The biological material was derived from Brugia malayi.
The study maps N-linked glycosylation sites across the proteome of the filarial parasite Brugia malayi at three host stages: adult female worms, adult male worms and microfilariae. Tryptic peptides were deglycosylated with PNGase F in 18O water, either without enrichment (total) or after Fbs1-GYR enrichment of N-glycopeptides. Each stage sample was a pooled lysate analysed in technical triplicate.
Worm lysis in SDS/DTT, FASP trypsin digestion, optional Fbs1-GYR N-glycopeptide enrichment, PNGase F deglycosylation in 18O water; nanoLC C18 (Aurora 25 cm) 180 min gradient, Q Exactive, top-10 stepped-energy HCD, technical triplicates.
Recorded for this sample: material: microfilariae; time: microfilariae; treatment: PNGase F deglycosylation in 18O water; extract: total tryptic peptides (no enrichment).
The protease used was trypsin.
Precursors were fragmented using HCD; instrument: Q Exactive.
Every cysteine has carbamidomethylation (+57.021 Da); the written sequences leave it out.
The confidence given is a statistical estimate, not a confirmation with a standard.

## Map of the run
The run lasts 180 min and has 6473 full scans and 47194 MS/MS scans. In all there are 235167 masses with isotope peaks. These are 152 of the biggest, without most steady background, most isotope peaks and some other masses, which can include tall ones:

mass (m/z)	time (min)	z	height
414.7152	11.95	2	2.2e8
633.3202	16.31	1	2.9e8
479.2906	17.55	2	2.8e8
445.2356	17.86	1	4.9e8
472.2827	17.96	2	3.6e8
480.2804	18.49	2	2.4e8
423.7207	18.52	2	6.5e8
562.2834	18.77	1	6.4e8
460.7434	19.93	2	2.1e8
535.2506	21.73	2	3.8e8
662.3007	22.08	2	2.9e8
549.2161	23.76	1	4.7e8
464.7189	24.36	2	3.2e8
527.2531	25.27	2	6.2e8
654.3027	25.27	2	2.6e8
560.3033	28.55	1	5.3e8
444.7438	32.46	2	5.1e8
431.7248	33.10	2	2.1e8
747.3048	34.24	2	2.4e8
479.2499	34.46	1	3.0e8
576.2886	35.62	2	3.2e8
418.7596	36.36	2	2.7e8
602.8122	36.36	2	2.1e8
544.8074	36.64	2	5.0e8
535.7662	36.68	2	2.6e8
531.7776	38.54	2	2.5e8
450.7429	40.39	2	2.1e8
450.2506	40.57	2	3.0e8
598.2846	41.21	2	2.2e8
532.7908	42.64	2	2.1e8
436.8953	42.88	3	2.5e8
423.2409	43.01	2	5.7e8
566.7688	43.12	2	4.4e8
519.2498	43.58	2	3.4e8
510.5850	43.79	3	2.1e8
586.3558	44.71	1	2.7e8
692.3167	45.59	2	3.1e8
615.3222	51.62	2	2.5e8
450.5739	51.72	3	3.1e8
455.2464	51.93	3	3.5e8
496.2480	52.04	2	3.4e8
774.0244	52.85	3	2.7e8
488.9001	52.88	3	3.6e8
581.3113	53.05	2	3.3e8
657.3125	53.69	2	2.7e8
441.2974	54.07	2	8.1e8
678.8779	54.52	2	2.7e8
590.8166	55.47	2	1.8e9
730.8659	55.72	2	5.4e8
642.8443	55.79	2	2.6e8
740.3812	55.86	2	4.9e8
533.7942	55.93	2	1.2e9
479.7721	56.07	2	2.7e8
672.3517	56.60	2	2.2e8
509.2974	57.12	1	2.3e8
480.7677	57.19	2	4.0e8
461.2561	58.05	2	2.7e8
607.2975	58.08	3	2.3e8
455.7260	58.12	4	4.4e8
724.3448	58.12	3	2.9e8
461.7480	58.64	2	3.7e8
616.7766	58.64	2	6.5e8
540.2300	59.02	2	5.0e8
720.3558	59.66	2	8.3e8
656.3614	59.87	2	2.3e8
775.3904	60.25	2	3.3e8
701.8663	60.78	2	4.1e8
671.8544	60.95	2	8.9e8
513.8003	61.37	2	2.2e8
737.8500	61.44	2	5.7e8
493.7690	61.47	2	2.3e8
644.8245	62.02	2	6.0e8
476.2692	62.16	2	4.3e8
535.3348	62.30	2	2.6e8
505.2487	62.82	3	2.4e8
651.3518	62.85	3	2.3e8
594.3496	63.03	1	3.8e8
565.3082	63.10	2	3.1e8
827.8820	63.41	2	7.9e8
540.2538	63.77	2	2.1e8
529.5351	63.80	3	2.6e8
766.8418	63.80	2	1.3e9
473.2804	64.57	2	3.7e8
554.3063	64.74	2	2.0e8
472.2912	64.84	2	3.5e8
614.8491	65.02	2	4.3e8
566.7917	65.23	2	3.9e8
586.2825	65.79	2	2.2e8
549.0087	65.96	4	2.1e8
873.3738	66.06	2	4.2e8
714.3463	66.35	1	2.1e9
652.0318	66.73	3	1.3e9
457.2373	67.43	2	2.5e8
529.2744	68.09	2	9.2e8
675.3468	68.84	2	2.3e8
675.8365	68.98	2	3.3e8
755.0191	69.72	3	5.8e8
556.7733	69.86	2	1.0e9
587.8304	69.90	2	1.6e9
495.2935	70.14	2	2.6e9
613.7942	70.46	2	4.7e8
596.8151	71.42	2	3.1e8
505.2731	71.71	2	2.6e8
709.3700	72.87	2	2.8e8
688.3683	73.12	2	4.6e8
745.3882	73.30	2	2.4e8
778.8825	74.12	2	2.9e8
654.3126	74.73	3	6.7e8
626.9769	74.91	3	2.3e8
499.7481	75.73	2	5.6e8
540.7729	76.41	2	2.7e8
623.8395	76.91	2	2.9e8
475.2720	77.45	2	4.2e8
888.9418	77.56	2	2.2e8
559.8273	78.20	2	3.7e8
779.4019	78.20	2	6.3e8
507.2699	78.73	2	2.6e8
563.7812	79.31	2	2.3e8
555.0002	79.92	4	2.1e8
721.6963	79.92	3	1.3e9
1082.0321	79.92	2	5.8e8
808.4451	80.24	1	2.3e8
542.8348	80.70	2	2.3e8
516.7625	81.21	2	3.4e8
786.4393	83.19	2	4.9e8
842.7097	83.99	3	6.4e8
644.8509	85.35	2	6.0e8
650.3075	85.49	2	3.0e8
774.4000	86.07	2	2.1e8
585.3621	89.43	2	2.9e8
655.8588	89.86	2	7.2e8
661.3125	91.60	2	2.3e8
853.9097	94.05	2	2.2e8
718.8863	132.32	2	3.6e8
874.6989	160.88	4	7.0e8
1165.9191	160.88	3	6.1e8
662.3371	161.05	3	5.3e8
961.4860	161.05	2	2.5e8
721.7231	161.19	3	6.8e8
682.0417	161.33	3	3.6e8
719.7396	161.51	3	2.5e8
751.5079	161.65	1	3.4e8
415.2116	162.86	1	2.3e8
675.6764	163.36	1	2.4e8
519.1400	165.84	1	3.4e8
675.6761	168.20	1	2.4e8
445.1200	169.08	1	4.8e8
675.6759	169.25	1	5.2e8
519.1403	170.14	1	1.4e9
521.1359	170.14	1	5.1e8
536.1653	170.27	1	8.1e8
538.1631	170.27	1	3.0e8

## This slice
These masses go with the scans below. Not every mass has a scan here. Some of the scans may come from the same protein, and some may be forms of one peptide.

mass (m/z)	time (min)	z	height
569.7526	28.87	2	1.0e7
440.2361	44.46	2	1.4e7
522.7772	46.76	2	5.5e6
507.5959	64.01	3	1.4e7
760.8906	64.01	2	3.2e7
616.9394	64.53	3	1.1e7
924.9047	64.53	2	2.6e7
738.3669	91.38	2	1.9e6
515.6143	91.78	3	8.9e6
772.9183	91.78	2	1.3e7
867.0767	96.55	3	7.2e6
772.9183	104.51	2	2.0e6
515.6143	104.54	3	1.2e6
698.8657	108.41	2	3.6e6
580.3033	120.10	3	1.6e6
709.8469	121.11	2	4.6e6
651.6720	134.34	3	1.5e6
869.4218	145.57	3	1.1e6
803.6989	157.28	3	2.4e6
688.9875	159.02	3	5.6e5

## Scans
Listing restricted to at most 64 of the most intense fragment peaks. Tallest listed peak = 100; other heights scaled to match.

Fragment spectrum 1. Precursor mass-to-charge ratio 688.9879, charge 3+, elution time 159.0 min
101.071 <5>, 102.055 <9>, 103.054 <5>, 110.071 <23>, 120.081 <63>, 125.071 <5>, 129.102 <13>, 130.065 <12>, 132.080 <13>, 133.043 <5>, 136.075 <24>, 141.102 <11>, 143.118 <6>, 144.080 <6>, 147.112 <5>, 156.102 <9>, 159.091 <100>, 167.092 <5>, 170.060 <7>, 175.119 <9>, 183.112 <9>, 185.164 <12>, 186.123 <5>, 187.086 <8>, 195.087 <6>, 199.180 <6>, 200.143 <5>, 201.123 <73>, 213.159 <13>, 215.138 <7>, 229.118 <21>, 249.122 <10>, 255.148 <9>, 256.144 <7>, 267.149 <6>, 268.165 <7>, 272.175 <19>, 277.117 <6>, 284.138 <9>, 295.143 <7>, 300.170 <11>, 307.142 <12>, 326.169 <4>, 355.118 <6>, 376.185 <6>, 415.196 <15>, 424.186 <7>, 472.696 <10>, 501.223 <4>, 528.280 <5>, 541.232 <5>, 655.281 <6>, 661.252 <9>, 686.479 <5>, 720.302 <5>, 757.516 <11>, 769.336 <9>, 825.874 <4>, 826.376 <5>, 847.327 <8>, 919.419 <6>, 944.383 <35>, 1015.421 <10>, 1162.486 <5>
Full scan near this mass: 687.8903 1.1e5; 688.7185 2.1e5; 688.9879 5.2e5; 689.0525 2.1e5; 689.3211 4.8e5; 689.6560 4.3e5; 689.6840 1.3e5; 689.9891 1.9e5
Call: DIWLVEFFAPWCGHCK (0.99)
Protein: Protein disulfide-isomerase A6 homolog (bma-pdi-6, A0A0H5S7C9)
Fragment ions: [(159.091, "imm(W)"), (201.123, "a2"), (120.081, "imm(F)"), (944.383, "y7"), (110.071, "imm(H)"), (229.118, "b2"), (272.175, "internal IW-CO"), (415.196, "b3"), (129.102, "y1-H2O"), (213.159, "internal LV"), (185.164, "internal LV-CO"), (307.142, "y2"), (300.170, "internal IW"), (1015.421, "y8"), (472.696, "y7++"), (249.122, "internal EF-CO"), (661.252, "y5"), (102.055, "imm(E)"), (769.336, "y12++"), (284.138, "internal PW"), (847.327, "y6"), (295.143, "internal FF"), (424.186, "internal EFF"), (256.144, "internal PW-CO"), (655.281, "y10++"), (277.117, "internal EF"), (355.118, "internal CGH"), (376.185, "internal VEF"), (267.149, "internal FF-CO"), (195.087, "internal GH"), (826.376, "y13++ 13C"), (528.280, "b4"), (147.112, "y1"), (1162.486, "y9"), (133.043, "imm(C(cam))"), (167.092, "internal GH-CO"), (825.874, "y13++"), (501.223, "y4")]

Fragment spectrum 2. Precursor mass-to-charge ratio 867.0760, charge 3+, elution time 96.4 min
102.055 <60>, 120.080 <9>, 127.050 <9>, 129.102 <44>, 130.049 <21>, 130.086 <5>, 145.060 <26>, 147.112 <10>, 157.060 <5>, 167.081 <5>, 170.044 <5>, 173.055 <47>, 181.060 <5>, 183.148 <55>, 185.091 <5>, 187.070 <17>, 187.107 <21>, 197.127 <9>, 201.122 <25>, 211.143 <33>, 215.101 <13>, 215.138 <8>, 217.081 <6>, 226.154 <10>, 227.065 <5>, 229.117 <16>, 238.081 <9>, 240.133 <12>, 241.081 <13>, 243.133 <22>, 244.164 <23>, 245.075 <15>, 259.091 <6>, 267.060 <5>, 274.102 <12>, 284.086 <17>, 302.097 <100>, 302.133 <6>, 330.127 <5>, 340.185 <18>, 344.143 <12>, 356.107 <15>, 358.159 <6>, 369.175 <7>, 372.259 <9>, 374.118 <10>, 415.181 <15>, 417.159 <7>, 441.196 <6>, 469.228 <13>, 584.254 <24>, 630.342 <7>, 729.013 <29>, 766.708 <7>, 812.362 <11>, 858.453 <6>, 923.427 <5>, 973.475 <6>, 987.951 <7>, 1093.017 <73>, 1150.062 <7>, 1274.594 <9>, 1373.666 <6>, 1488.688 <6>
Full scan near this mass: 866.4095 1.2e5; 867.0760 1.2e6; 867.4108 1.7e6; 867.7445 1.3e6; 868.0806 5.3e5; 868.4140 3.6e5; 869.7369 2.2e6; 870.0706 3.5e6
Call: DGELPLEEDIDVSDVDLDEEKPK (0.99)
Protein: Protein disulfide-isomerase A6 homolog (bma-pdi-6, A0A0H5S7C9)
Fragment ions: [(302.097, "b3"), (1093.017, "y19++"), (102.055, "imm(E)"), (173.055, "b2"), (129.102, "y1-H2O"), (145.060, "a2"), (584.254, "internal PLEED"), (244.164, "y2"), (340.185, "internal ELP"), (284.086, "b3-H2O"), (356.107, "internal EED-H2O"), (415.181, "b4"), (469.228, "internal PLEE"), (274.102, "a3"), (344.143, "internal DID"), (374.118, "internal EED"), (226.154, "y2-H2O"), (147.112, "y1"), (1274.594, "y11"), (372.259, "y3"), (987.951, "y17++"), (766.708, "y20+++"), (417.159, "internal DVSD"), (630.342, "y5"), (858.453, "y7"), (973.475, "y8"), (358.159, "internal EDI"), (1488.688, "y13"), (302.133, "internal DVS"), (1373.666, "y12"), (330.127, "internal DVD"), (923.427, "y16++"), (130.086, "y1-NH3")]

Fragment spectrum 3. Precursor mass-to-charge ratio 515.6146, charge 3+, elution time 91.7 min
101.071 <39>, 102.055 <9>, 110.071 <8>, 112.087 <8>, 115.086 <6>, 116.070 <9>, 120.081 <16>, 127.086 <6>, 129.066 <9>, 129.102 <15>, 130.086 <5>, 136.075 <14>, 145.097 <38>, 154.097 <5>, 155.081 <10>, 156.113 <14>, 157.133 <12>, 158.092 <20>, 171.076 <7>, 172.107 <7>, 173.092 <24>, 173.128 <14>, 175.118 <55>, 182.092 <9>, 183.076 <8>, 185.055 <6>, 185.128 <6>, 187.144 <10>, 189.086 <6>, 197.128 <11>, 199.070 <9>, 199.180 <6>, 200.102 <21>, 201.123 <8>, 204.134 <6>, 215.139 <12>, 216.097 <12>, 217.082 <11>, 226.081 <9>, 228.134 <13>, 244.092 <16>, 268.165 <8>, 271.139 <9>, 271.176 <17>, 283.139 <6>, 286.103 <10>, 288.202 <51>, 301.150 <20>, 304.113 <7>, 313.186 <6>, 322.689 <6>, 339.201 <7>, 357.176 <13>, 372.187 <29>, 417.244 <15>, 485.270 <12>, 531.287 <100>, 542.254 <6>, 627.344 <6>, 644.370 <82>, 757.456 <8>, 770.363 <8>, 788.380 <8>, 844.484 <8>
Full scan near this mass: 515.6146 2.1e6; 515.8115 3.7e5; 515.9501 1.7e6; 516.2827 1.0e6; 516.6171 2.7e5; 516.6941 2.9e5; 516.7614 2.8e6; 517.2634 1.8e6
Call: TAQAITDSLINELR (0.99)
Protein: Protein disulfide-isomerase A6 homolog (bma-pdi-6, A0A0H5S7C9)
Fragment ions: [(531.287, "y4"), (644.370, "y5"), (175.118, "y1"), (288.202, "y2"), (101.071, "imm(Q)"), (145.097, "a2"), (372.187, "b4"), (173.092, "b2"), (200.102, "internal AQ"), (158.092, "y1-NH3"), (301.150, "b3"), (271.176, "y2-NH3"), (244.092, "internal NE"), (417.244, "y3"), (173.128, "internal SL-CO"), (357.176, "internal INE"), (228.134, "internal IN"), (485.270, "b5"), (216.097, "internal NE-CO"), (215.139, "internal IT"), (157.133, "internal AI-CO"), (197.128, "internal IT-H2O"), (217.082, "internal TD"), (286.103, "internal TDS-H2O"), (155.081, "b2-H2O"), (187.144, "internal IT-CO"), (226.081, "internal NE-H2O"), (271.139, "internal AQA"), (102.055, "imm(E)"), (199.070, "internal TD-H2O"), (788.380, "b8"), (844.484, "y7"), (201.123, "internal SL"), (757.456, "y6"), (770.363, "b8-H2O"), (112.087, "imm(R-NH3)"), (304.113, "internal TDS"), (172.107, "internal AQ-CO"), (185.128, "internal AI"), (313.186, "internal QAI"), (189.086, "internal TD-CO"), (627.344, "y5-NH3"), (322.689, "y5++"), (283.139, "b3-H2O")]

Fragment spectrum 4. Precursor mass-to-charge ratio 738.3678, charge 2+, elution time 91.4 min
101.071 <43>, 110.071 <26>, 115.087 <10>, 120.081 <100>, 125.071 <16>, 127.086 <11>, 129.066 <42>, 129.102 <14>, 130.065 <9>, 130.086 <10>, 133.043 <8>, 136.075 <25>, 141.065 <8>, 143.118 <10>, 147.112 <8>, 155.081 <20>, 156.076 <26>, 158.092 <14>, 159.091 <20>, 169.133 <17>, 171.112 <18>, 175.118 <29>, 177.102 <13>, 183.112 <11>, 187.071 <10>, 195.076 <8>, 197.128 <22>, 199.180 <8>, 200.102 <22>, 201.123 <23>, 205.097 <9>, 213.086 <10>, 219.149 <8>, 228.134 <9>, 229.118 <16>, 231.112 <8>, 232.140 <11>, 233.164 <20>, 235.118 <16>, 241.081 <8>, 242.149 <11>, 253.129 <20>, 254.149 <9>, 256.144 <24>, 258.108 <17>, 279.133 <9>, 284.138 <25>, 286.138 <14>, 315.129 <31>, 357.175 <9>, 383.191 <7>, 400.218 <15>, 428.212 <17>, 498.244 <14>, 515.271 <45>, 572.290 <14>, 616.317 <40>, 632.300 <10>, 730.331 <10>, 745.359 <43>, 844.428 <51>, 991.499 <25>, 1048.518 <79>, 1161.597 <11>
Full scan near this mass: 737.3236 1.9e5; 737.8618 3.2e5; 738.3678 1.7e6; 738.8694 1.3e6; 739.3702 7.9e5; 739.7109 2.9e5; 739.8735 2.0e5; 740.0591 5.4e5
Call: GAADLGFVETPWGR (0.99)
Protein: Bm5673 (bma-rbm-5, A0A0H5S442)
Fragment ions: [(120.081, "imm(F)"), (1048.518, "y9"), (844.428, "y7"), (515.271, "y4"), (101.071, "a2"), (745.359, "y6"), (129.066, "b2"), (616.317, "y5"), (315.129, "b4"), (175.118, "y1"), (991.499, "y8"), (284.138, "internal PW"), (256.144, "internal PW-CO"), (201.123, "internal DL-CO"), (200.102, "b3"), (159.091, "imm(W)"), (171.112, "internal LG"), (258.108, "internal AAD"), (428.212, "b5"), (229.118, "internal DL"), (400.218, "a5"), (498.244, "y4-NH3"), (286.138, "internal DLG"), (158.092, "y1-NH3"), (177.102, "internal GF-CO"), (1161.597, "y10"), (232.140, "y2"), (187.071, "internal AD"), (632.300, "b7"), (143.118, "internal LG-CO"), (205.097, "internal GF"), (357.175, "internal ADLG")]

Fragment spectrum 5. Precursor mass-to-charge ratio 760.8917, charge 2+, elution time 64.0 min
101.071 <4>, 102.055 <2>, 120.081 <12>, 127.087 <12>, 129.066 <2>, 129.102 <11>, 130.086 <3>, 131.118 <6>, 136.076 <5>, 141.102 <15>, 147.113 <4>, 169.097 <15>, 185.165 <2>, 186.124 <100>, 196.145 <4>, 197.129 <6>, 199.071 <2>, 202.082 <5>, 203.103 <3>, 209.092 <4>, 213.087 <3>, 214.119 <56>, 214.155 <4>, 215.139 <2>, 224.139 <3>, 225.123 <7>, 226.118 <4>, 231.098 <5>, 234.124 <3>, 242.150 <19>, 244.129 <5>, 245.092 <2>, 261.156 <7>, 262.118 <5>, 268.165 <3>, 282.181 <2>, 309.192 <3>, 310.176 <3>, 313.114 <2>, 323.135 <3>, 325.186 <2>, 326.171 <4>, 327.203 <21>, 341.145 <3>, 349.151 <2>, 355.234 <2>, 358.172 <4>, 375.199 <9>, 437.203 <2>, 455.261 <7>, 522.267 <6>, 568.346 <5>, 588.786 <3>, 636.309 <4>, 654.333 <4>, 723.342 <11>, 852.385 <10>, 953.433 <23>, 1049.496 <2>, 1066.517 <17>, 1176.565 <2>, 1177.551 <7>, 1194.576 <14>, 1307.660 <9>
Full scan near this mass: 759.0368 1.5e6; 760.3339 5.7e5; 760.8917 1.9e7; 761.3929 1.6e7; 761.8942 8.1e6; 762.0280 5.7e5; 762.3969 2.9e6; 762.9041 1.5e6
Call: NVIQLTESNFNNK (0.99)
Protein: Protein disulfide-isomerase A6 homolog (bma-pdi-6, A0A0H5S7C9)
Fragment ions: [(186.124, "a2"), (214.119, "b2"), (953.433, "y8"), (327.203, "b3"), (242.150, "internal IQ"), (1066.517, "y9"), (1194.576, "y10"), (120.081, "imm(F)"), (129.102, "y1-H2O"), (723.342, "y6"), (852.385, "y7"), (1307.660, "y11"), (375.199, "y3"), (261.156, "y2"), (1177.551, "y10-NH3"), (455.261, "b4"), (522.267, "y4"), (197.129, "internal LT-H2O"), (231.098, "internal TE"), (202.082, "internal SN"), (244.129, "y2-NH3"), (568.346, "b5"), (262.118, "internal NF"), (636.309, "y5"), (214.155, "internal IQ-CO"), (101.071, "imm(Q)"), (147.113, "y1"), (358.172, "y3-NH3"), (654.333, "y11++"), (309.192, "b3-H2O"), (588.786, "y10-H2O++"), (310.176, "b3-NH3"), (203.103, "internal TE-CO"), (234.124, "internal NF-CO"), (130.086, "y1-NH3"), (213.087, "internal TE-H2O"), (355.234, "internal IQL"), (102.055, "imm(E)"), (1049.496, "y9-NH3"), (349.151, "internal SNF"), (1176.565, "y10-H2O"), (215.139, "internal LT")]

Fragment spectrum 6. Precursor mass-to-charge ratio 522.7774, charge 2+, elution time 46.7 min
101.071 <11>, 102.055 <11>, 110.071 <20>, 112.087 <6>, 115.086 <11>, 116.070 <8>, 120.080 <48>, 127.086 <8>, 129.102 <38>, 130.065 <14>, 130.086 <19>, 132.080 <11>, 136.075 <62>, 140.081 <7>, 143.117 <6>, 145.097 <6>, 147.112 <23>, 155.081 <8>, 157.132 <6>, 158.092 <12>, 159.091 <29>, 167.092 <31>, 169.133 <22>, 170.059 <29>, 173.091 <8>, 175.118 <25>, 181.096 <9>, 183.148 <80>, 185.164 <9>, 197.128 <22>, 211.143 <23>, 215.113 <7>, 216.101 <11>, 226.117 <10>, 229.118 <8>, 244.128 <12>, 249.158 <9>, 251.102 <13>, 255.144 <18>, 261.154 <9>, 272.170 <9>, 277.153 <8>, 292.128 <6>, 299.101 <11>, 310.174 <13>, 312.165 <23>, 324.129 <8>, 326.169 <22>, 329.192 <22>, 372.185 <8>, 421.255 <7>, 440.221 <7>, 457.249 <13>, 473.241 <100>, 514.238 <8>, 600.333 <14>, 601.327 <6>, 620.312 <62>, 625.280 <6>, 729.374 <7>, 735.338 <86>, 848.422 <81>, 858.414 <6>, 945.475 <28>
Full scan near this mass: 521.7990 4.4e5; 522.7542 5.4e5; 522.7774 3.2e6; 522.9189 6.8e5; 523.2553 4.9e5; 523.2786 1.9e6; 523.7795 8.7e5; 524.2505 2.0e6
Call: VPLDYQGPR (0.99)
Protein: Protein disulfide-isomerase A6 homolog (bma-pdi-6, A0A0H5S7C9)
Fragment ions: [(473.241, "y8++"), (735.338, "y6"), (848.422, "y7"), (183.148, "internal PL-CO"), (136.075, "imm(Y)"), (620.312, "y5"), (945.475, "y8"), (175.118, "y1"), (211.143, "internal PL"), (312.165, "y3-NH3"), (326.169, "internal PLD"), (197.128, "b2"), (169.133, "a2"), (329.192, "y3"), (255.144, "y2-NH3"), (457.249, "y4"), (158.092, "y1-NH3"), (101.071, "imm(Q)"), (272.170, "y2"), (127.086, "internal GP-CO"), (229.118, "internal LD"), (155.081, "internal GP"), (440.221, "y4-NH3"), (292.128, "internal YQ"), (112.087, "imm(R-NH3)")]

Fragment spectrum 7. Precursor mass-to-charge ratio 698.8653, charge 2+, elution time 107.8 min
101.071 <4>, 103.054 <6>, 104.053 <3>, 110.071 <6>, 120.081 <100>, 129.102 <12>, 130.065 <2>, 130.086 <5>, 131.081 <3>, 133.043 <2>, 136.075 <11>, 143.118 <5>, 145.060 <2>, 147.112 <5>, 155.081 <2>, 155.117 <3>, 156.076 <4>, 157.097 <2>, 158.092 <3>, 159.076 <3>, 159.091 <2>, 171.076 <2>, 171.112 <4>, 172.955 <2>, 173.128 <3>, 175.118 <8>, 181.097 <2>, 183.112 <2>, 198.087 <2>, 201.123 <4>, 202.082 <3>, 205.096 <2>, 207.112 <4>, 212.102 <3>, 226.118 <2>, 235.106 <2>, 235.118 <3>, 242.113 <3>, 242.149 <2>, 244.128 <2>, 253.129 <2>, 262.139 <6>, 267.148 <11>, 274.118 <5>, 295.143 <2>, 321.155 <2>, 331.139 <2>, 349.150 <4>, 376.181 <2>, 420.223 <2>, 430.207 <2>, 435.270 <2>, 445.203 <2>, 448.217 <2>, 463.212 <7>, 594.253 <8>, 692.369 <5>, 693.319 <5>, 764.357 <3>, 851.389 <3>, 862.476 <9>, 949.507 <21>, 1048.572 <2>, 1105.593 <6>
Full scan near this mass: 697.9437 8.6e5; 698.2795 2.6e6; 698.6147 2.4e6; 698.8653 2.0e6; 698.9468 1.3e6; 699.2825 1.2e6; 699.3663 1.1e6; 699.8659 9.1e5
Call: GSFGVSGIQEFLR (0.99)
Protein: Protein disulfide-isomerase A6 homolog (bma-pdi-6, A0A0H5S7C9)
Fragment ions: [(120.081, "imm(F)"), (949.507, "y8"), (129.102, "internal GV-CO"), (862.476, "y7"), (175.118, "y1"), (1105.593, "y10"), (143.118, "internal GI-CO"), (274.118, "b3-H2O"), (692.369, "y5"), (207.112, "internal SF-CO"), (101.071, "imm(Q)"), (171.112, "internal GI"), (349.150, "b4"), (158.092, "y1-NH3"), (205.096, "internal FG"), (430.207, "b5-H2O"), (226.118, "internal GVS-H2O"), (1048.572, "y9"), (448.217, "b5"), (420.223, "a5"), (235.106, "internal SF"), (321.155, "a4"), (244.128, "internal GVS"), (242.149, "internal IQ"), (157.097, "internal GV"), (331.139, "b4-H2O"), (435.270, "y3"), (145.060, "b2")]

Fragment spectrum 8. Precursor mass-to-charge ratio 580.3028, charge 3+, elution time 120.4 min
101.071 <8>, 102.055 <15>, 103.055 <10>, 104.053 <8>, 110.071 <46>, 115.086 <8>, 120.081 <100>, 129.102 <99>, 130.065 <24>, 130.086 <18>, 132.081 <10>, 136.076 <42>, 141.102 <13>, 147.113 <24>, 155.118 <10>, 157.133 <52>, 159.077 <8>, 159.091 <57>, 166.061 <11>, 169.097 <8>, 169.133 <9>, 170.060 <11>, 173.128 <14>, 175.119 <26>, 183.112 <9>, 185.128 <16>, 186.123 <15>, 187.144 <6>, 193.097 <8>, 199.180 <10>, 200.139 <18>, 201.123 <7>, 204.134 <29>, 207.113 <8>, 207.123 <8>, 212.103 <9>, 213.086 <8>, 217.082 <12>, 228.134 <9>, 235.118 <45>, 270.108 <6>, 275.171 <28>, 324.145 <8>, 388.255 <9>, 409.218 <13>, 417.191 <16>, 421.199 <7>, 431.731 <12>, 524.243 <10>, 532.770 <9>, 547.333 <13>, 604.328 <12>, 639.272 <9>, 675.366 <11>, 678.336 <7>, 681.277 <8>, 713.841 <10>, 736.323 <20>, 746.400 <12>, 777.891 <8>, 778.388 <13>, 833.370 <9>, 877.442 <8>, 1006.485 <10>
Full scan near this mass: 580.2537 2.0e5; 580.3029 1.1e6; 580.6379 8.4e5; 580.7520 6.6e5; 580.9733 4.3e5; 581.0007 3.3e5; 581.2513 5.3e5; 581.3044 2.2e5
Call: ALKPHWEMAASELAGK (0.99)
Protein: Protein disulfide-isomerase A6 homolog (bma-pdi-6, A0A0H5S7C9)
Fragment ions: [(129.102, "y1-H2O"), (159.091, "imm(W)"), (157.133, "a2"), (110.071, "imm(H)"), (204.134, "y2"), (275.171, "y3"), (147.113, "y1"), (130.086, "y1-NH3"), (185.128, "b2"), (186.123, "y2-H2O"), (102.055, "imm(E)"), (778.388, "y14++ 13C"), (547.333, "b5"), (431.731, "b7++"), (746.400, "y8"), (604.328, "y6"), (675.366, "y7"), (1006.485, "y10"), (713.841, "y13++"), (388.255, "y4"), (532.770, "b9++"), (777.891, "y14++"), (877.442, "y9"), (681.277, "internal PHWEM"), (104.053, "imm(M)"), (421.199, "internal PHW")]

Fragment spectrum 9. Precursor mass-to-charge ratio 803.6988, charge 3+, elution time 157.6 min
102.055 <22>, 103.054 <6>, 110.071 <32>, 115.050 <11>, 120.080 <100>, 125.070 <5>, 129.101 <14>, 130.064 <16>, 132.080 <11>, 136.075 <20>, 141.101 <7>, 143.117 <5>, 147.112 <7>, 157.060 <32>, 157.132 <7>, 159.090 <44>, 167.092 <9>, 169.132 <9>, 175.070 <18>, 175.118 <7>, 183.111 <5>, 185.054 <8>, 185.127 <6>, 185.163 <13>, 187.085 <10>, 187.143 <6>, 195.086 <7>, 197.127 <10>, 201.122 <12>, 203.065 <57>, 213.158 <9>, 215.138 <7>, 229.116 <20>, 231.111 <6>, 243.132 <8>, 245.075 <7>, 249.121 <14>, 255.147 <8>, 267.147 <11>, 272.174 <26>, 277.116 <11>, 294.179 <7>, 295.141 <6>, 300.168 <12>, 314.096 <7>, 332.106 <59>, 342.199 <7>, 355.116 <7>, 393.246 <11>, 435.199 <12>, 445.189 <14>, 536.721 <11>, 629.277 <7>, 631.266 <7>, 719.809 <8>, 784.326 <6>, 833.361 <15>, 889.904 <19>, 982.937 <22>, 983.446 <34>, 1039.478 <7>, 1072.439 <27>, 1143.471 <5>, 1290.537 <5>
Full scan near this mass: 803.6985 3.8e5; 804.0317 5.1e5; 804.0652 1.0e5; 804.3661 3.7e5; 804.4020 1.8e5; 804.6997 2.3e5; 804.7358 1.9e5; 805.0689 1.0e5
Call: SDEIWIVEFFAPWCGHCQK (0.99)
Protein: Protein disulfide-isomerase A6 homolog (bma-pdi-6, A0A0H5S7C9)
Fragment ions: [(120.080, "imm(F)"), (332.106, "b3"), (203.065, "b2"), (159.090, "imm(W)"), (983.446, "y15++ 13C"), (110.071, "imm(H)"), (1072.439, "y8"), (272.174, "internal IW-CO"), (102.055, "imm(E)"), (982.937, "y15++"), (229.116, "internal VE"), (889.904, "y14++"), (175.070, "a2"), (833.361, "y13++"), (249.121, "internal EF-CO"), (445.189, "b4"), (129.101, "y1-H2O"), (185.163, "internal IV-CO"), (435.199, "y3"), (300.168, "internal IW"), (201.122, "internal VE-CO"), (536.721, "y8++"), (277.116, "internal EF"), (267.147, "internal FF-CO"), (167.092, "internal GH-CO"), (213.158, "internal IV"), (185.054, "b2-H2O"), (243.132, "internal EI"), (215.138, "internal EI-CO"), (631.266, "b5"), (314.096, "b3-H2O"), (342.199, "internal IVE"), (245.075, "internal DE"), (195.086, "internal GH"), (147.112, "y1"), (355.116, "internal CGH"), (629.277, "y5"), (1039.478, "y16++"), (295.141, "internal FF"), (1143.471, "y9"), (1290.537, "y10")]

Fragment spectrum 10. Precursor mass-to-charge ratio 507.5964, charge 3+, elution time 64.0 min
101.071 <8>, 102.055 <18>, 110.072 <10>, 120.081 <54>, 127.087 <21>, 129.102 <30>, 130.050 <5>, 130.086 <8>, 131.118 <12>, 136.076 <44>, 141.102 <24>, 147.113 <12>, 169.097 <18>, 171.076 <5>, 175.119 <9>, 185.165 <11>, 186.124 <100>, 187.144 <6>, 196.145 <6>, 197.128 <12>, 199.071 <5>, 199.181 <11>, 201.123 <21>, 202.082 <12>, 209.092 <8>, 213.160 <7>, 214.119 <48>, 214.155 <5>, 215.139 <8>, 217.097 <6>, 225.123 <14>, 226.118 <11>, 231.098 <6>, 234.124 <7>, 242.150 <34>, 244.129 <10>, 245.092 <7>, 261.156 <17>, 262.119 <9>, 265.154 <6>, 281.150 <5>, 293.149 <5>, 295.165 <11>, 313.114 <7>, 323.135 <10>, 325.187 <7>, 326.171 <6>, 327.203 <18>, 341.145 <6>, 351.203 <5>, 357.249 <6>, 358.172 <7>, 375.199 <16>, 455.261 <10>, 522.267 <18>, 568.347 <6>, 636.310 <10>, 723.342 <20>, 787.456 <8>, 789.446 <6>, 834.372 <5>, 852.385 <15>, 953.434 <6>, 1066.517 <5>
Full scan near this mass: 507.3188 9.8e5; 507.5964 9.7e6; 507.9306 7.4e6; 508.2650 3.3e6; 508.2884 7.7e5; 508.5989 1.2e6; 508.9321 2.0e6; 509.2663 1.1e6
Same neutral mass as scan 5, at another charge and at about the same time. Shared peaks include that scan's y2, y3, y4, y5, y6, y7, y8 and y9.
Call: NVIQLTESNFNNK (0.99)
Protein: Protein disulfide-isomerase A6 homolog (bma-pdi-6, A0A0H5S7C9)
Fragment ions: [(186.124, "a2"), (120.081, "imm(F)"), (214.119, "b2"), (242.150, "internal IQ"), (129.102, "y1-H2O"), (723.342, "y6"), (327.203, "b3"), (102.055, "imm(E)"), (522.267, "y4"), (261.156, "y2"), (375.199, "y3"), (852.385, "y7"), (202.082, "internal SN"), (197.128, "internal LT-H2O"), (147.113, "y1"), (185.165, "internal VI-CO"), (455.261, "b4"), (636.310, "y5"), (244.129, "y2-NH3"), (262.119, "internal NF"), (130.086, "y1-NH3"), (101.071, "imm(Q)"), (215.139, "internal LT"), (358.172, "y3-NH3"), (213.160, "internal VI"), (234.124, "internal NF-CO"), (231.098, "internal TE"), (953.434, "y8"), (568.347, "b5"), (187.144, "internal LT-CO"), (214.155, "internal IQ-CO"), (1066.517, "y9"), (834.372, "y7-H2O")]

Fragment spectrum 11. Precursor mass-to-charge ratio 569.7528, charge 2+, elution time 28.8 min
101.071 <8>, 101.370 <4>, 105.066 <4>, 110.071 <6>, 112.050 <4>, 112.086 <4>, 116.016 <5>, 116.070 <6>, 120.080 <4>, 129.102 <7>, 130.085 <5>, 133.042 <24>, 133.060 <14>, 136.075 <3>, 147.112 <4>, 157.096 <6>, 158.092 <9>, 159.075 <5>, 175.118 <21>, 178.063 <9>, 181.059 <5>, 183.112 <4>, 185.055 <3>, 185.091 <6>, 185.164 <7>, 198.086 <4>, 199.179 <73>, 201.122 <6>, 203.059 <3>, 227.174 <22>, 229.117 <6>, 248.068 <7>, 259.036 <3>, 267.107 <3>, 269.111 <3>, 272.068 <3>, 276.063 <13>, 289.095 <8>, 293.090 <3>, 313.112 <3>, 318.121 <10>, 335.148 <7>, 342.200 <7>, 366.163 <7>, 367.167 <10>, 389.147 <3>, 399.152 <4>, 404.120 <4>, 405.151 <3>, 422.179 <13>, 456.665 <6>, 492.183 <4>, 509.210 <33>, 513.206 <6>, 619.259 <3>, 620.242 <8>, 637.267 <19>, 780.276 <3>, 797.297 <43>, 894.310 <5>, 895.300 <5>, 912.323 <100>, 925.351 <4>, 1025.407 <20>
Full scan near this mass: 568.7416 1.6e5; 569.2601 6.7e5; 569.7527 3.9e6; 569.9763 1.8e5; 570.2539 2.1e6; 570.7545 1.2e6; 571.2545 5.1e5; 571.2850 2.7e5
Call: ILDCQSSCR (0.99)
Protein: Protein disulfide-isomerase A6 homolog (bma-pdi-6, A0A0H5S7C9)
Fragment ions: [(912.323, "y7"), (199.179, "a2"), (797.297, "y6"), (509.210, "y4"), (133.042, "imm(C(cam))"), (227.174, "b2"), (175.118, "y1"), (1025.407, "y8"), (637.267, "y5"), (276.063, "internal DC"), (422.179, "y3"), (318.121, "y2-NH3"), (158.092, "y1-NH3"), (620.242, "y5-NH3"), (101.071, "imm(Q)"), (289.095, "internal CQ"), (342.200, "b3"), (248.068, "internal SC"), (335.148, "y2"), (513.206, "y8++"), (229.117, "internal LD"), (456.665, "y7++"), (201.122, "internal LD-CO"), (895.300, "y7-NH3"), (894.310, "y7-H2O"), (399.152, "y6++"), (112.086, "imm(R-NH3)"), (492.183, "y4-NH3"), (404.120, "internal DCQ"), (405.151, "y3-NH3"), (780.276, "y6-NH3"), (389.147, "internal LDC"), (619.259, "y5-H2O")]

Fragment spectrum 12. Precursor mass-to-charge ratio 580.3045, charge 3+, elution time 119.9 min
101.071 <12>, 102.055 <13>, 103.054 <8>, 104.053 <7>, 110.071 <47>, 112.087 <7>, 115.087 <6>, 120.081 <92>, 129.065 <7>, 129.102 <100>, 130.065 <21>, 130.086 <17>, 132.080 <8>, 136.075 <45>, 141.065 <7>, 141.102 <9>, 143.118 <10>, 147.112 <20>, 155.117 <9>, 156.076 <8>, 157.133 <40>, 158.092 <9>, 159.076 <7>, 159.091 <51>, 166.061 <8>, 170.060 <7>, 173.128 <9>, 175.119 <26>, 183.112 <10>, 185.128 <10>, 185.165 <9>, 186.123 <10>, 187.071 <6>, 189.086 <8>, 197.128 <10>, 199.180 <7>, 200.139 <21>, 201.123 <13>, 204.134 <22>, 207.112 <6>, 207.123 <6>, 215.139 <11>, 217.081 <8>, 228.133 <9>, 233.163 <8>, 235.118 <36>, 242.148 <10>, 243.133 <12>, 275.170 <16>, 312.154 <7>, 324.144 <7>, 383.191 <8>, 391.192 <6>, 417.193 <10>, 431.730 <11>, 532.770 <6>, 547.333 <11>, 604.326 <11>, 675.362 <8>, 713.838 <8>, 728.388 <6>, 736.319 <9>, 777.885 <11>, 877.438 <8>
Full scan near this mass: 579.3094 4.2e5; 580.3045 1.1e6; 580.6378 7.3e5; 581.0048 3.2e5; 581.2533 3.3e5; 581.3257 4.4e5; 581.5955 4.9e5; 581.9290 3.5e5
Same precursor as scan 8. Recurring here: that scan's y1, y2, y3, y6, y7, y9, y13++ and y14++.
Call: ALKPHWEMAASELAGK (0.99)
Protein: Protein disulfide-isomerase A6 homolog (bma-pdi-6, A0A0H5S7C9)
Fragment ions: [(129.102, "y1-H2O"), (159.091, "imm(W)"), (110.071, "imm(H)"), (157.133, "a2"), (204.134, "y2"), (147.112, "y1"), (130.086, "y1-NH3"), (275.170, "y3"), (102.055, "imm(E)"), (777.885, "y14++"), (547.333, "b5"), (604.326, "y6"), (431.730, "b7++"), (197.128, "b4-NH3++"), (242.148, "internal LAG"), (185.128, "b2"), (186.123, "y2-H2O"), (675.362, "y7"), (713.838, "y13++"), (877.438, "y9"), (104.053, "imm(M)"), (532.770, "b9++"), (728.388, "y8-H2O")]

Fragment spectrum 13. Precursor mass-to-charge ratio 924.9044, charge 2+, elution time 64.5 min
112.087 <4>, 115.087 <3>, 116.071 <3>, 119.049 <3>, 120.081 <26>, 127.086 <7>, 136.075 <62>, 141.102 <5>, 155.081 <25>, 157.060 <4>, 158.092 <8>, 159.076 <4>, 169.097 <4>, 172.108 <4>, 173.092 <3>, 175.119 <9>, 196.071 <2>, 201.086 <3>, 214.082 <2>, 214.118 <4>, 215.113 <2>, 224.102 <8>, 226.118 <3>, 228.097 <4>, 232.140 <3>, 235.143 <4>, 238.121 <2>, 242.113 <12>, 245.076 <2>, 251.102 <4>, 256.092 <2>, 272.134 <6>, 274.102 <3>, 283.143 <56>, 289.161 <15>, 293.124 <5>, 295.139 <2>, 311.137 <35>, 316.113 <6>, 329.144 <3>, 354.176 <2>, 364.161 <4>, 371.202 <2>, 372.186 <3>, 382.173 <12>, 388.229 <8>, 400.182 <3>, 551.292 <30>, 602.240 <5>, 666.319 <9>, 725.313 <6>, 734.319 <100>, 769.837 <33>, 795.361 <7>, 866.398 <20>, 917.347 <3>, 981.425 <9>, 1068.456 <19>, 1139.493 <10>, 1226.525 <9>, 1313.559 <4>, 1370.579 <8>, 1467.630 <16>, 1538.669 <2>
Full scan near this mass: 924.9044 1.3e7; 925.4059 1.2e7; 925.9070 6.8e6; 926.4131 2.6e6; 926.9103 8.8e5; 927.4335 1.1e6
Call: YFAPGSSASDAEDYVGGR (0.99)
Protein: Protein disulfide-isomerase A6 homolog (bma-pdi-6, A0A0H5S7C9)
Fragment ions: [(734.319, "y15++"), (136.075, "imm(Y)"), (283.143, "a2"), (311.137, "b2"), (769.837, "y16++"), (551.292, "y5"), (120.081, "imm(F)"), (155.081, "internal PG"), (866.398, "y8"), (1068.456, "y10"), (1467.630, "y15"), (289.161, "y3"), (242.113, "internal PGS"), (382.173, "b3"), (1139.493, "y11"), (666.319, "y6"), (981.425, "y9"), (175.119, "y1"), (1226.525, "y12"), (224.102, "internal PGS-H2O"), (158.092, "y1-NH3"), (388.229, "y4"), (1370.579, "y14"), (127.086, "internal PG-CO"), (795.361, "y7"), (725.313, "y15-H2O++"), (272.134, "y3-NH3"), (316.113, "internal DAE"), (141.102, "internal AP-CO"), (1313.559, "y13"), (169.097, "internal AP"), (214.118, "internal VGG"), (112.087, "imm(R-NH3)"), (364.161, "b3-H2O"), (159.076, "internal SA"), (201.086, "internal AE"), (232.140, "y2"), (226.118, "internal APG"), (400.182, "internal PGSSA"), (274.102, "internal ASD"), (329.144, "internal PGSS"), (173.092, "internal AE-CO"), (1538.669, "y16"), (371.202, "y4-NH3"), (215.113, "y2-NH3"), (245.076, "internal ED"), (256.092, "internal ASD-H2O")]

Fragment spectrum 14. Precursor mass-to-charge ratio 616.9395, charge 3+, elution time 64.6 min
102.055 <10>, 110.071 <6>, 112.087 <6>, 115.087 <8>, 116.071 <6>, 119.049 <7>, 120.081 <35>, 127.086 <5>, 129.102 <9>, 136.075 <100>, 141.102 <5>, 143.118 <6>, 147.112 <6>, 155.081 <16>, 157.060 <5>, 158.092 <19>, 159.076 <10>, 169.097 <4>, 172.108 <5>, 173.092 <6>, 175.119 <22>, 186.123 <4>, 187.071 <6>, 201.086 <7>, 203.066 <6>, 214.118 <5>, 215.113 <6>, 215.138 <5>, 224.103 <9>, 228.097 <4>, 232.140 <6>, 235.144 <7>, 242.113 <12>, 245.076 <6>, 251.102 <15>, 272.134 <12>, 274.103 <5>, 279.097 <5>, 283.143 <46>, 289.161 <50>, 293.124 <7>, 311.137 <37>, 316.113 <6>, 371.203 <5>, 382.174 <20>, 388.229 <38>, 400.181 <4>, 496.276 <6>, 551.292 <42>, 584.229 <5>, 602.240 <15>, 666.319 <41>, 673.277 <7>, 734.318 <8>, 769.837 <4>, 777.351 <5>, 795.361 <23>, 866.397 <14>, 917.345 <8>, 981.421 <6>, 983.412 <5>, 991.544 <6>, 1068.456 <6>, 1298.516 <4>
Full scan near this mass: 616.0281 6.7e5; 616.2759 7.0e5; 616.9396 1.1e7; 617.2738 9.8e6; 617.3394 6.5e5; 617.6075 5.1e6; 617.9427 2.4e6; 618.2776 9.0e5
The same neutral mass as scan 13, at another charge and at about the same time. Recurring here: scan 13's y5, y6, y7, y8, y9, y10, y15++ and y16++.
Call: YFAPGSSASDAEDYVGGR (0.99)
Protein: Protein disulfide-isomerase A6 homolog (bma-pdi-6, A0A0H5S7C9)
Fragment ions: [(136.075, "imm(Y)"), (289.161, "y3"), (283.143, "a2"), (551.292, "y5"), (666.319, "y6"), (388.229, "y4"), (311.137, "b2"), (120.081, "imm(F)"), (795.361, "y7"), (175.119, "y1"), (382.174, "b3"), (158.092, "y1-NH3"), (155.081, "internal PG"), (251.102, "internal DY-CO"), (866.397, "y8"), (242.113, "internal PGS"), (272.134, "y3-NH3"), (102.055, "imm(E)"), (159.076, "internal SA"), (224.103, "internal PGS-H2O"), (734.318, "y15++"), (293.124, "b2-H2O"), (201.086, "internal AE"), (232.140, "y2"), (1068.456, "y10"), (112.087, "imm(R-NH3)"), (203.066, "internal SD"), (215.113, "y2-NH3"), (173.092, "internal AE-CO"), (981.421, "y9"), (316.113, "internal DAE"), (187.071, "internal DA"), (245.076, "internal ED"), (141.102, "internal AP-CO"), (371.203, "y4-NH3"), (279.097, "internal DY"), (983.412, "b10"), (777.351, "y7-H2O"), (127.086, "internal PG-CO"), (214.118, "internal VGG"), (274.103, "internal ASD"), (169.097, "internal AP"), (400.181, "internal PGSSA"), (769.837, "y16++"), (1298.516, "b13")]

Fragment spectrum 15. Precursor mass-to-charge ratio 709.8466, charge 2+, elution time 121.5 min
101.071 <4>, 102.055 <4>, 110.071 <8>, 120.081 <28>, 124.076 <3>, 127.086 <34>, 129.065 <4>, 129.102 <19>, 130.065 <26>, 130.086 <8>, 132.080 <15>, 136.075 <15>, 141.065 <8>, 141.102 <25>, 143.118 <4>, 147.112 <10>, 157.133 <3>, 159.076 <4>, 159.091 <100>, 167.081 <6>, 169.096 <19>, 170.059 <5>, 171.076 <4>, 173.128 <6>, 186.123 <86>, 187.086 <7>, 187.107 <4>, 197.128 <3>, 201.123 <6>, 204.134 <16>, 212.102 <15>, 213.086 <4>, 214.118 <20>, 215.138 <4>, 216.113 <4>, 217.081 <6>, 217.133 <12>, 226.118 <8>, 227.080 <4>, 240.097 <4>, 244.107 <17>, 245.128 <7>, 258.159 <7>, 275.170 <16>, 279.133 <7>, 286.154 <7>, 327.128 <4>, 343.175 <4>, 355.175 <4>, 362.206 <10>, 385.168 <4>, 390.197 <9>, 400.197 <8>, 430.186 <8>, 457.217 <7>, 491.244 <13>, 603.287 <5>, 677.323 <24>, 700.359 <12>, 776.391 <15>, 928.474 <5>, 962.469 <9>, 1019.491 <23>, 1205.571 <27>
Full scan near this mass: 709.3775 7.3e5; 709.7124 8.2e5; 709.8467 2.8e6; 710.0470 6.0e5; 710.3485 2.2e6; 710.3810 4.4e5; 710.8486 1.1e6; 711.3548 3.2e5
Call: NVWGWVWTDAGK (0.99)
Protein: Protein disulfide-isomerase A6 homolog (bma-pdi-6, A0A0H5S7C9)
Fragment ions: [(159.091, "imm(W)"), (186.123, "a2"), (1205.571, "y10"), (677.323, "y6"), (1019.491, "y9"), (214.118, "b2"), (129.102, "y1-H2O"), (244.107, "internal WG"), (275.170, "y3"), (204.134, "y2"), (776.391, "y7"), (491.244, "y5"), (147.112, "y1"), (962.469, "y8"), (390.197, "y4"), (400.197, "b3"), (430.186, "internal WGW"), (130.086, "y1-NH3"), (258.159, "internal VW-CO"), (457.217, "b4"), (286.154, "internal VW"), (217.081, "internal TD"), (603.287, "y10++"), (129.065, "internal AG"), (187.107, "y2-NH3"), (101.071, "internal AG-CO"), (216.113, "internal WG-CO"), (343.175, "internal VWG")]

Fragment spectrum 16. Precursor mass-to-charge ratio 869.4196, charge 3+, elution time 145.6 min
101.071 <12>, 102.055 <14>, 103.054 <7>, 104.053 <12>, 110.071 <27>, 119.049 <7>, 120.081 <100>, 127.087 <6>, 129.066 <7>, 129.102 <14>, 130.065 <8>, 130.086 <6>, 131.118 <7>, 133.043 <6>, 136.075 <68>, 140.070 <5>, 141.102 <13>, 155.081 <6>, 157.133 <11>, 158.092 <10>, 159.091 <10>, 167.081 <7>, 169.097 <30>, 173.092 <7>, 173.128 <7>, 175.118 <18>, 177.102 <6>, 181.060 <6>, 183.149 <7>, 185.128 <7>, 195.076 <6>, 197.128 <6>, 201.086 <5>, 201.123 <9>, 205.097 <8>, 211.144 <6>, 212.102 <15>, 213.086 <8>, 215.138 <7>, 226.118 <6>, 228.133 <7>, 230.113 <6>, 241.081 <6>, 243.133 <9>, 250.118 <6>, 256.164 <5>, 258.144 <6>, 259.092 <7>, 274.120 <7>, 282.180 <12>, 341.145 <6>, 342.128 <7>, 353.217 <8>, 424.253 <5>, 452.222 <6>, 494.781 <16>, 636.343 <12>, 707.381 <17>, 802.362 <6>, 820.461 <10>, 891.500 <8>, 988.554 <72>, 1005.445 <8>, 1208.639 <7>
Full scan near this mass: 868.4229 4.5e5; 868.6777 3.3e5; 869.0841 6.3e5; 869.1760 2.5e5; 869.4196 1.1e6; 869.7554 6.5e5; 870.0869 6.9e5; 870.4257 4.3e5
Call: QTELEEAFGMGGFGYPALAALNYR with an M+1 precursor (0.90)
Protein: Protein disulfide-isomerase A6 homolog (bma-pdi-6, A0A0H5S7C9)
Fragment ions: [(120.081, "imm(F)"), (988.554, "y9"), (136.075, "imm(Y)"), (169.097, "internal PA"), (175.118, "y1"), (707.381, "y6"), (494.781, "y9++"), (212.102, "b2-H2O"), (102.055, "imm(E)"), (141.102, "internal PA-CO"), (101.071, "a1"), (104.053, "imm(M)"), (636.343, "y5"), (282.180, "internal PAL"), (157.133, "internal AL-CO"), (158.092, "y1-NH3"), (820.461, "y7"), (243.133, "internal EL"), (213.086, "b2-NH3"), (353.217, "internal PALA"), (1005.445, "b9"), (205.097, "internal FG"), (891.500, "y8"), (173.092, "internal EA-CO"), (215.138, "internal EL-CO"), (185.128, "internal AL"), (228.133, "internal LN"), (342.128, "b3-NH3"), (259.092, "internal EE"), (1208.639, "y11"), (177.102, "internal FG-CO"), (452.222, "y3"), (230.113, "b2"), (241.081, "internal EE-H2O"), (341.145, "b3-H2O"), (256.164, "internal ALA"), (424.253, "internal PALAA"), (201.086, "internal EA")]

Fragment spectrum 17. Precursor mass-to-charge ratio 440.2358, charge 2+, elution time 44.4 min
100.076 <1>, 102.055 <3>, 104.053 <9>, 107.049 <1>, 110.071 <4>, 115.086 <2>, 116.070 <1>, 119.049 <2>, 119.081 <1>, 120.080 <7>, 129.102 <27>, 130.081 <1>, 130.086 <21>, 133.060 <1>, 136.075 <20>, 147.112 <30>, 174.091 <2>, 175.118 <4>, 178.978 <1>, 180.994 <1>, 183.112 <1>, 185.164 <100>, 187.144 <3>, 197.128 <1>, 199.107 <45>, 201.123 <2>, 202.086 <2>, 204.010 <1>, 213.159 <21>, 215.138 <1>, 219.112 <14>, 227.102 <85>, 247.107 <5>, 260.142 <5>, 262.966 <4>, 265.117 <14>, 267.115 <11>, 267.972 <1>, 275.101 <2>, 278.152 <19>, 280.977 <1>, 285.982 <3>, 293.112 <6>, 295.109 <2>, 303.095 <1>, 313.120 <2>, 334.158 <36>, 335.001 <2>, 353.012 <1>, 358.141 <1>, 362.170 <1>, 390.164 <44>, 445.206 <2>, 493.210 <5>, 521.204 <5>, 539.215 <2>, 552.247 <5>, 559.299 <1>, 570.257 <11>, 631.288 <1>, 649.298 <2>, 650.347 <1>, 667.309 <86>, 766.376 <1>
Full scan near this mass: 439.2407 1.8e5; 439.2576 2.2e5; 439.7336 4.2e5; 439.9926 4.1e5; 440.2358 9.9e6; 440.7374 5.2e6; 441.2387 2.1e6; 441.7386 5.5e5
Call: LVPEYMK (0.80)
Protein: Protein disulfide-isomerase A6 homolog (bma-pdi-6, A0A0H5S7C9), if the peptide is right
Fragment ions: [(185.164, "a2"), (667.309, "y5"), (227.102, "internal PE"), (199.107, "internal PE-CO"), (390.164, "internal PEY"), (334.158, "y5++"), (147.112, "y1"), (129.102, "y1-H2O"), (130.086, "y1-NH3"), (213.159, "b2"), (136.075, "imm(Y)"), (278.152, "y2"), (265.117, "internal EY-CO"), (267.115, "internal YM-CO"), (570.257, "y4"), (104.053, "imm(M)"), (293.112, "internal EY"), (552.247, "y4-H2O"), (521.204, "internal PEYM"), (260.142, "y2-H2O"), (102.055, "imm(E)"), (649.298, "y5-H2O"), (275.101, "internal EY-H2O"), (295.109, "internal YM"), (197.128, "internal VP"), (766.376, "y6")]

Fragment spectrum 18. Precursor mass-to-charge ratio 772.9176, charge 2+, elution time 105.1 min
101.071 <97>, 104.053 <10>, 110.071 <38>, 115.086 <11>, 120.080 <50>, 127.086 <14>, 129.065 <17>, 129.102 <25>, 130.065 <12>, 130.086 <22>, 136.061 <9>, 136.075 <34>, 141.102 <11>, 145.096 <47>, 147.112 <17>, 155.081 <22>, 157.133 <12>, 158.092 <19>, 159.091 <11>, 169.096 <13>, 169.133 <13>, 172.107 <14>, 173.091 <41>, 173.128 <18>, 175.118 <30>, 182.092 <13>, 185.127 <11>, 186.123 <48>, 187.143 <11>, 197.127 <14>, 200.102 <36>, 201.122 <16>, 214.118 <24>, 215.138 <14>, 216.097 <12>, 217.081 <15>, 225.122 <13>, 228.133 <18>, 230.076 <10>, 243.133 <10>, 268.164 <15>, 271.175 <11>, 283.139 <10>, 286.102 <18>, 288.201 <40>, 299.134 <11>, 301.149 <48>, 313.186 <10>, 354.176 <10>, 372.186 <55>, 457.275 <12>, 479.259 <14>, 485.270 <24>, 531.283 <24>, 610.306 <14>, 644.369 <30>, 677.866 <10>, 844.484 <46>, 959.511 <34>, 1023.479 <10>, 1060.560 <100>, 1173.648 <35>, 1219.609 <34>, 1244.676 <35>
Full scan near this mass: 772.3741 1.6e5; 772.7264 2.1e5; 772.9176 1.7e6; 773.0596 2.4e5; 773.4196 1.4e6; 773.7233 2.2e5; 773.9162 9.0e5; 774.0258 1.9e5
Same neutral mass as scan 3, at another charge, but 13 min later. Recurring here: that scan's b3, b4, b5, y1, y2, y4, y5 and y7.
Call: TAQAITDSLINELR (0.99)
Protein: Protein disulfide-isomerase A6 homolog (bma-pdi-6, A0A0H5S7C9)
Fragment ions: [(1060.560, "y9"), (101.071, "imm(Q)"), (372.186, "b4"), (301.149, "b3"), (145.096, "a2"), (844.484, "y7"), (173.091, "b2"), (288.201, "y2"), (200.102, "internal AQ"), (1173.648, "y10"), (1244.676, "y11"), (959.511, "y8"), (175.118, "y1"), (644.369, "y5"), (531.283, "y4"), (485.270, "b5"), (155.081, "b2-H2O"), (158.092, "y1-NH3"), (173.128, "internal SL-CO"), (228.133, "internal IN"), (201.122, "internal SL"), (217.081, "internal TD"), (215.138, "internal IT"), (172.107, "internal AQ-CO"), (197.127, "internal IT-H2O"), (225.122, "internal EL-H2O"), (457.275, "a5"), (157.133, "internal AI-CO"), (271.175, "y2-NH3"), (187.143, "internal IT-CO"), (185.127, "internal AI"), (354.176, "b4-H2O"), (243.133, "internal EL"), (677.866, "y12-H2O++"), (283.139, "b3-H2O"), (313.186, "internal QAI")]

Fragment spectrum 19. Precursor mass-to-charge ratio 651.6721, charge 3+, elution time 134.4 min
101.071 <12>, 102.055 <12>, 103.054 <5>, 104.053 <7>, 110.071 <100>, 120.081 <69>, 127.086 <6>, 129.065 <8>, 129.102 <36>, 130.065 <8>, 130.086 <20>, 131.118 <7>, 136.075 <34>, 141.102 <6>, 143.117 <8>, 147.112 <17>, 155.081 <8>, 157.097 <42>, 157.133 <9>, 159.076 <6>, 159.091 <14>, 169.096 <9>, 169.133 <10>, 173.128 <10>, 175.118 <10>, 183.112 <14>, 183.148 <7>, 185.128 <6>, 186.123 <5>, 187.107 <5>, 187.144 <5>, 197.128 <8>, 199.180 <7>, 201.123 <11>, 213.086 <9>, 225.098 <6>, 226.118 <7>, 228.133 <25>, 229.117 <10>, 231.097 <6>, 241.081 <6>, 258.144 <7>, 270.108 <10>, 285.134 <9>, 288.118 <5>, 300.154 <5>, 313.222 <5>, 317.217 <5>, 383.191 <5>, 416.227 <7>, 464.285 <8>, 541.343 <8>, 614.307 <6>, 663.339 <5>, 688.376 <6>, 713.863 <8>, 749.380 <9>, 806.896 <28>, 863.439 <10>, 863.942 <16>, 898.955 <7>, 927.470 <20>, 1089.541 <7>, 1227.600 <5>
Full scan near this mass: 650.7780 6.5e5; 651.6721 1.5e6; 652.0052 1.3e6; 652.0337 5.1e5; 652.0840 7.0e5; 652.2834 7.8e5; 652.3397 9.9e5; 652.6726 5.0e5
Call: VGALDATVHQAMASHFGIK (0.99)
Protein: Protein disulfide-isomerase A6 homolog (bma-pdi-6, A0A0H5S7C9)
Fragment ions: [(110.071, "imm(H)"), (120.081, "imm(F)"), (157.097, "b2"), (129.102, "a2"), (806.896, "y15++"), (228.133, "b3"), (130.086, "y1-NH3"), (927.470, "y18++"), (147.112, "y1"), (863.942, "y16++ 13C"), (183.112, "internal TV-H2O"), (101.071, "imm(Q)"), (201.123, "internal TV"), (270.108, "internal DAT-H2O"), (863.439, "y16++"), (173.128, "internal TV-CO"), (229.117, "internal LD"), (285.134, "internal HF"), (157.133, "internal AL-CO"), (749.380, "y14++"), (464.285, "y4"), (713.863, "y13++"), (129.065, "internal GA"), (1089.541, "y10"), (898.955, "y17++"), (104.053, "imm(M)"), (159.076, "internal AS"), (185.128, "internal AL"), (688.376, "y6"), (225.098, "internal SH"), (300.154, "internal ALD"), (288.118, "internal DAT"), (663.339, "y12++"), (317.217, "y3")]

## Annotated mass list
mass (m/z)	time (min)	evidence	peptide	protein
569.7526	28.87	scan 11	ILDCQSSCR	bma-pdi-6
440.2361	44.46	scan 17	LVPEYMK (uncertain)	bma-pdi-6, if the peptide is right
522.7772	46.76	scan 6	VPLDYQGPR	bma-pdi-6
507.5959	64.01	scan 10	NVIQLTESNFNNK	bma-pdi-6
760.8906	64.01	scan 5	NVIQLTESNFNNK	bma-pdi-6
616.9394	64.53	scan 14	YFAPGSSASDAEDYVGGR	bma-pdi-6
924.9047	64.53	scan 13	YFAPGSSASDAEDYVGGR	bma-pdi-6
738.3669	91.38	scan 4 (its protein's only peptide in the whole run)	GAADLGFVETPWGR	bma-rbm-5 (rests on one peptide)
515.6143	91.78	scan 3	TAQAITDSLINELR	bma-pdi-6
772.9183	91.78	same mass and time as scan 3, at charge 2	TAQAITDSLINELR	bma-pdi-6
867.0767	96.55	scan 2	DGELPLEEDIDVSDVDLDEEKPK	bma-pdi-6
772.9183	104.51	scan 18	TAQAITDSLINELR	bma-pdi-6
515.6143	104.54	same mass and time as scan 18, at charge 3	TAQAITDSLINELR	bma-pdi-6
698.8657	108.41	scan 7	GSFGVSGIQEFLR	bma-pdi-6
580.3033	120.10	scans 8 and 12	ALKPHWEMAASELAGK	bma-pdi-6
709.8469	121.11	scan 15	NVWGWVWTDAGK	bma-pdi-6
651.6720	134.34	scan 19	VGALDATVHQAMASHFGIK	bma-pdi-6
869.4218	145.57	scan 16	QTELEEAFGMGGFGYPALAALNYR with an M+1 precursor	bma-pdi-6
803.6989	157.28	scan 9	SDEIWIVEFFAPWCGHCQK	bma-pdi-6
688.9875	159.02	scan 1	DIWLVEFFAPWCGHCK	bma-pdi-6

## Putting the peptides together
- Scans 1, 2, 3, 5, 6, 7, 8, 9, 10, 11, 12, 13, 14, 15, 16, 18 and 19: 13 peptides of Protein disulfide-isomerase A6 homolog (bma-pdi-6, A0A0H5S7C9). These scans cover residues 22-34, 38-56, 106-128, 173-204, 207-225, 232-249, 298-306, 323-358, 367-379 and 409-431 of its 435 residues. Scan 17 may belong here too.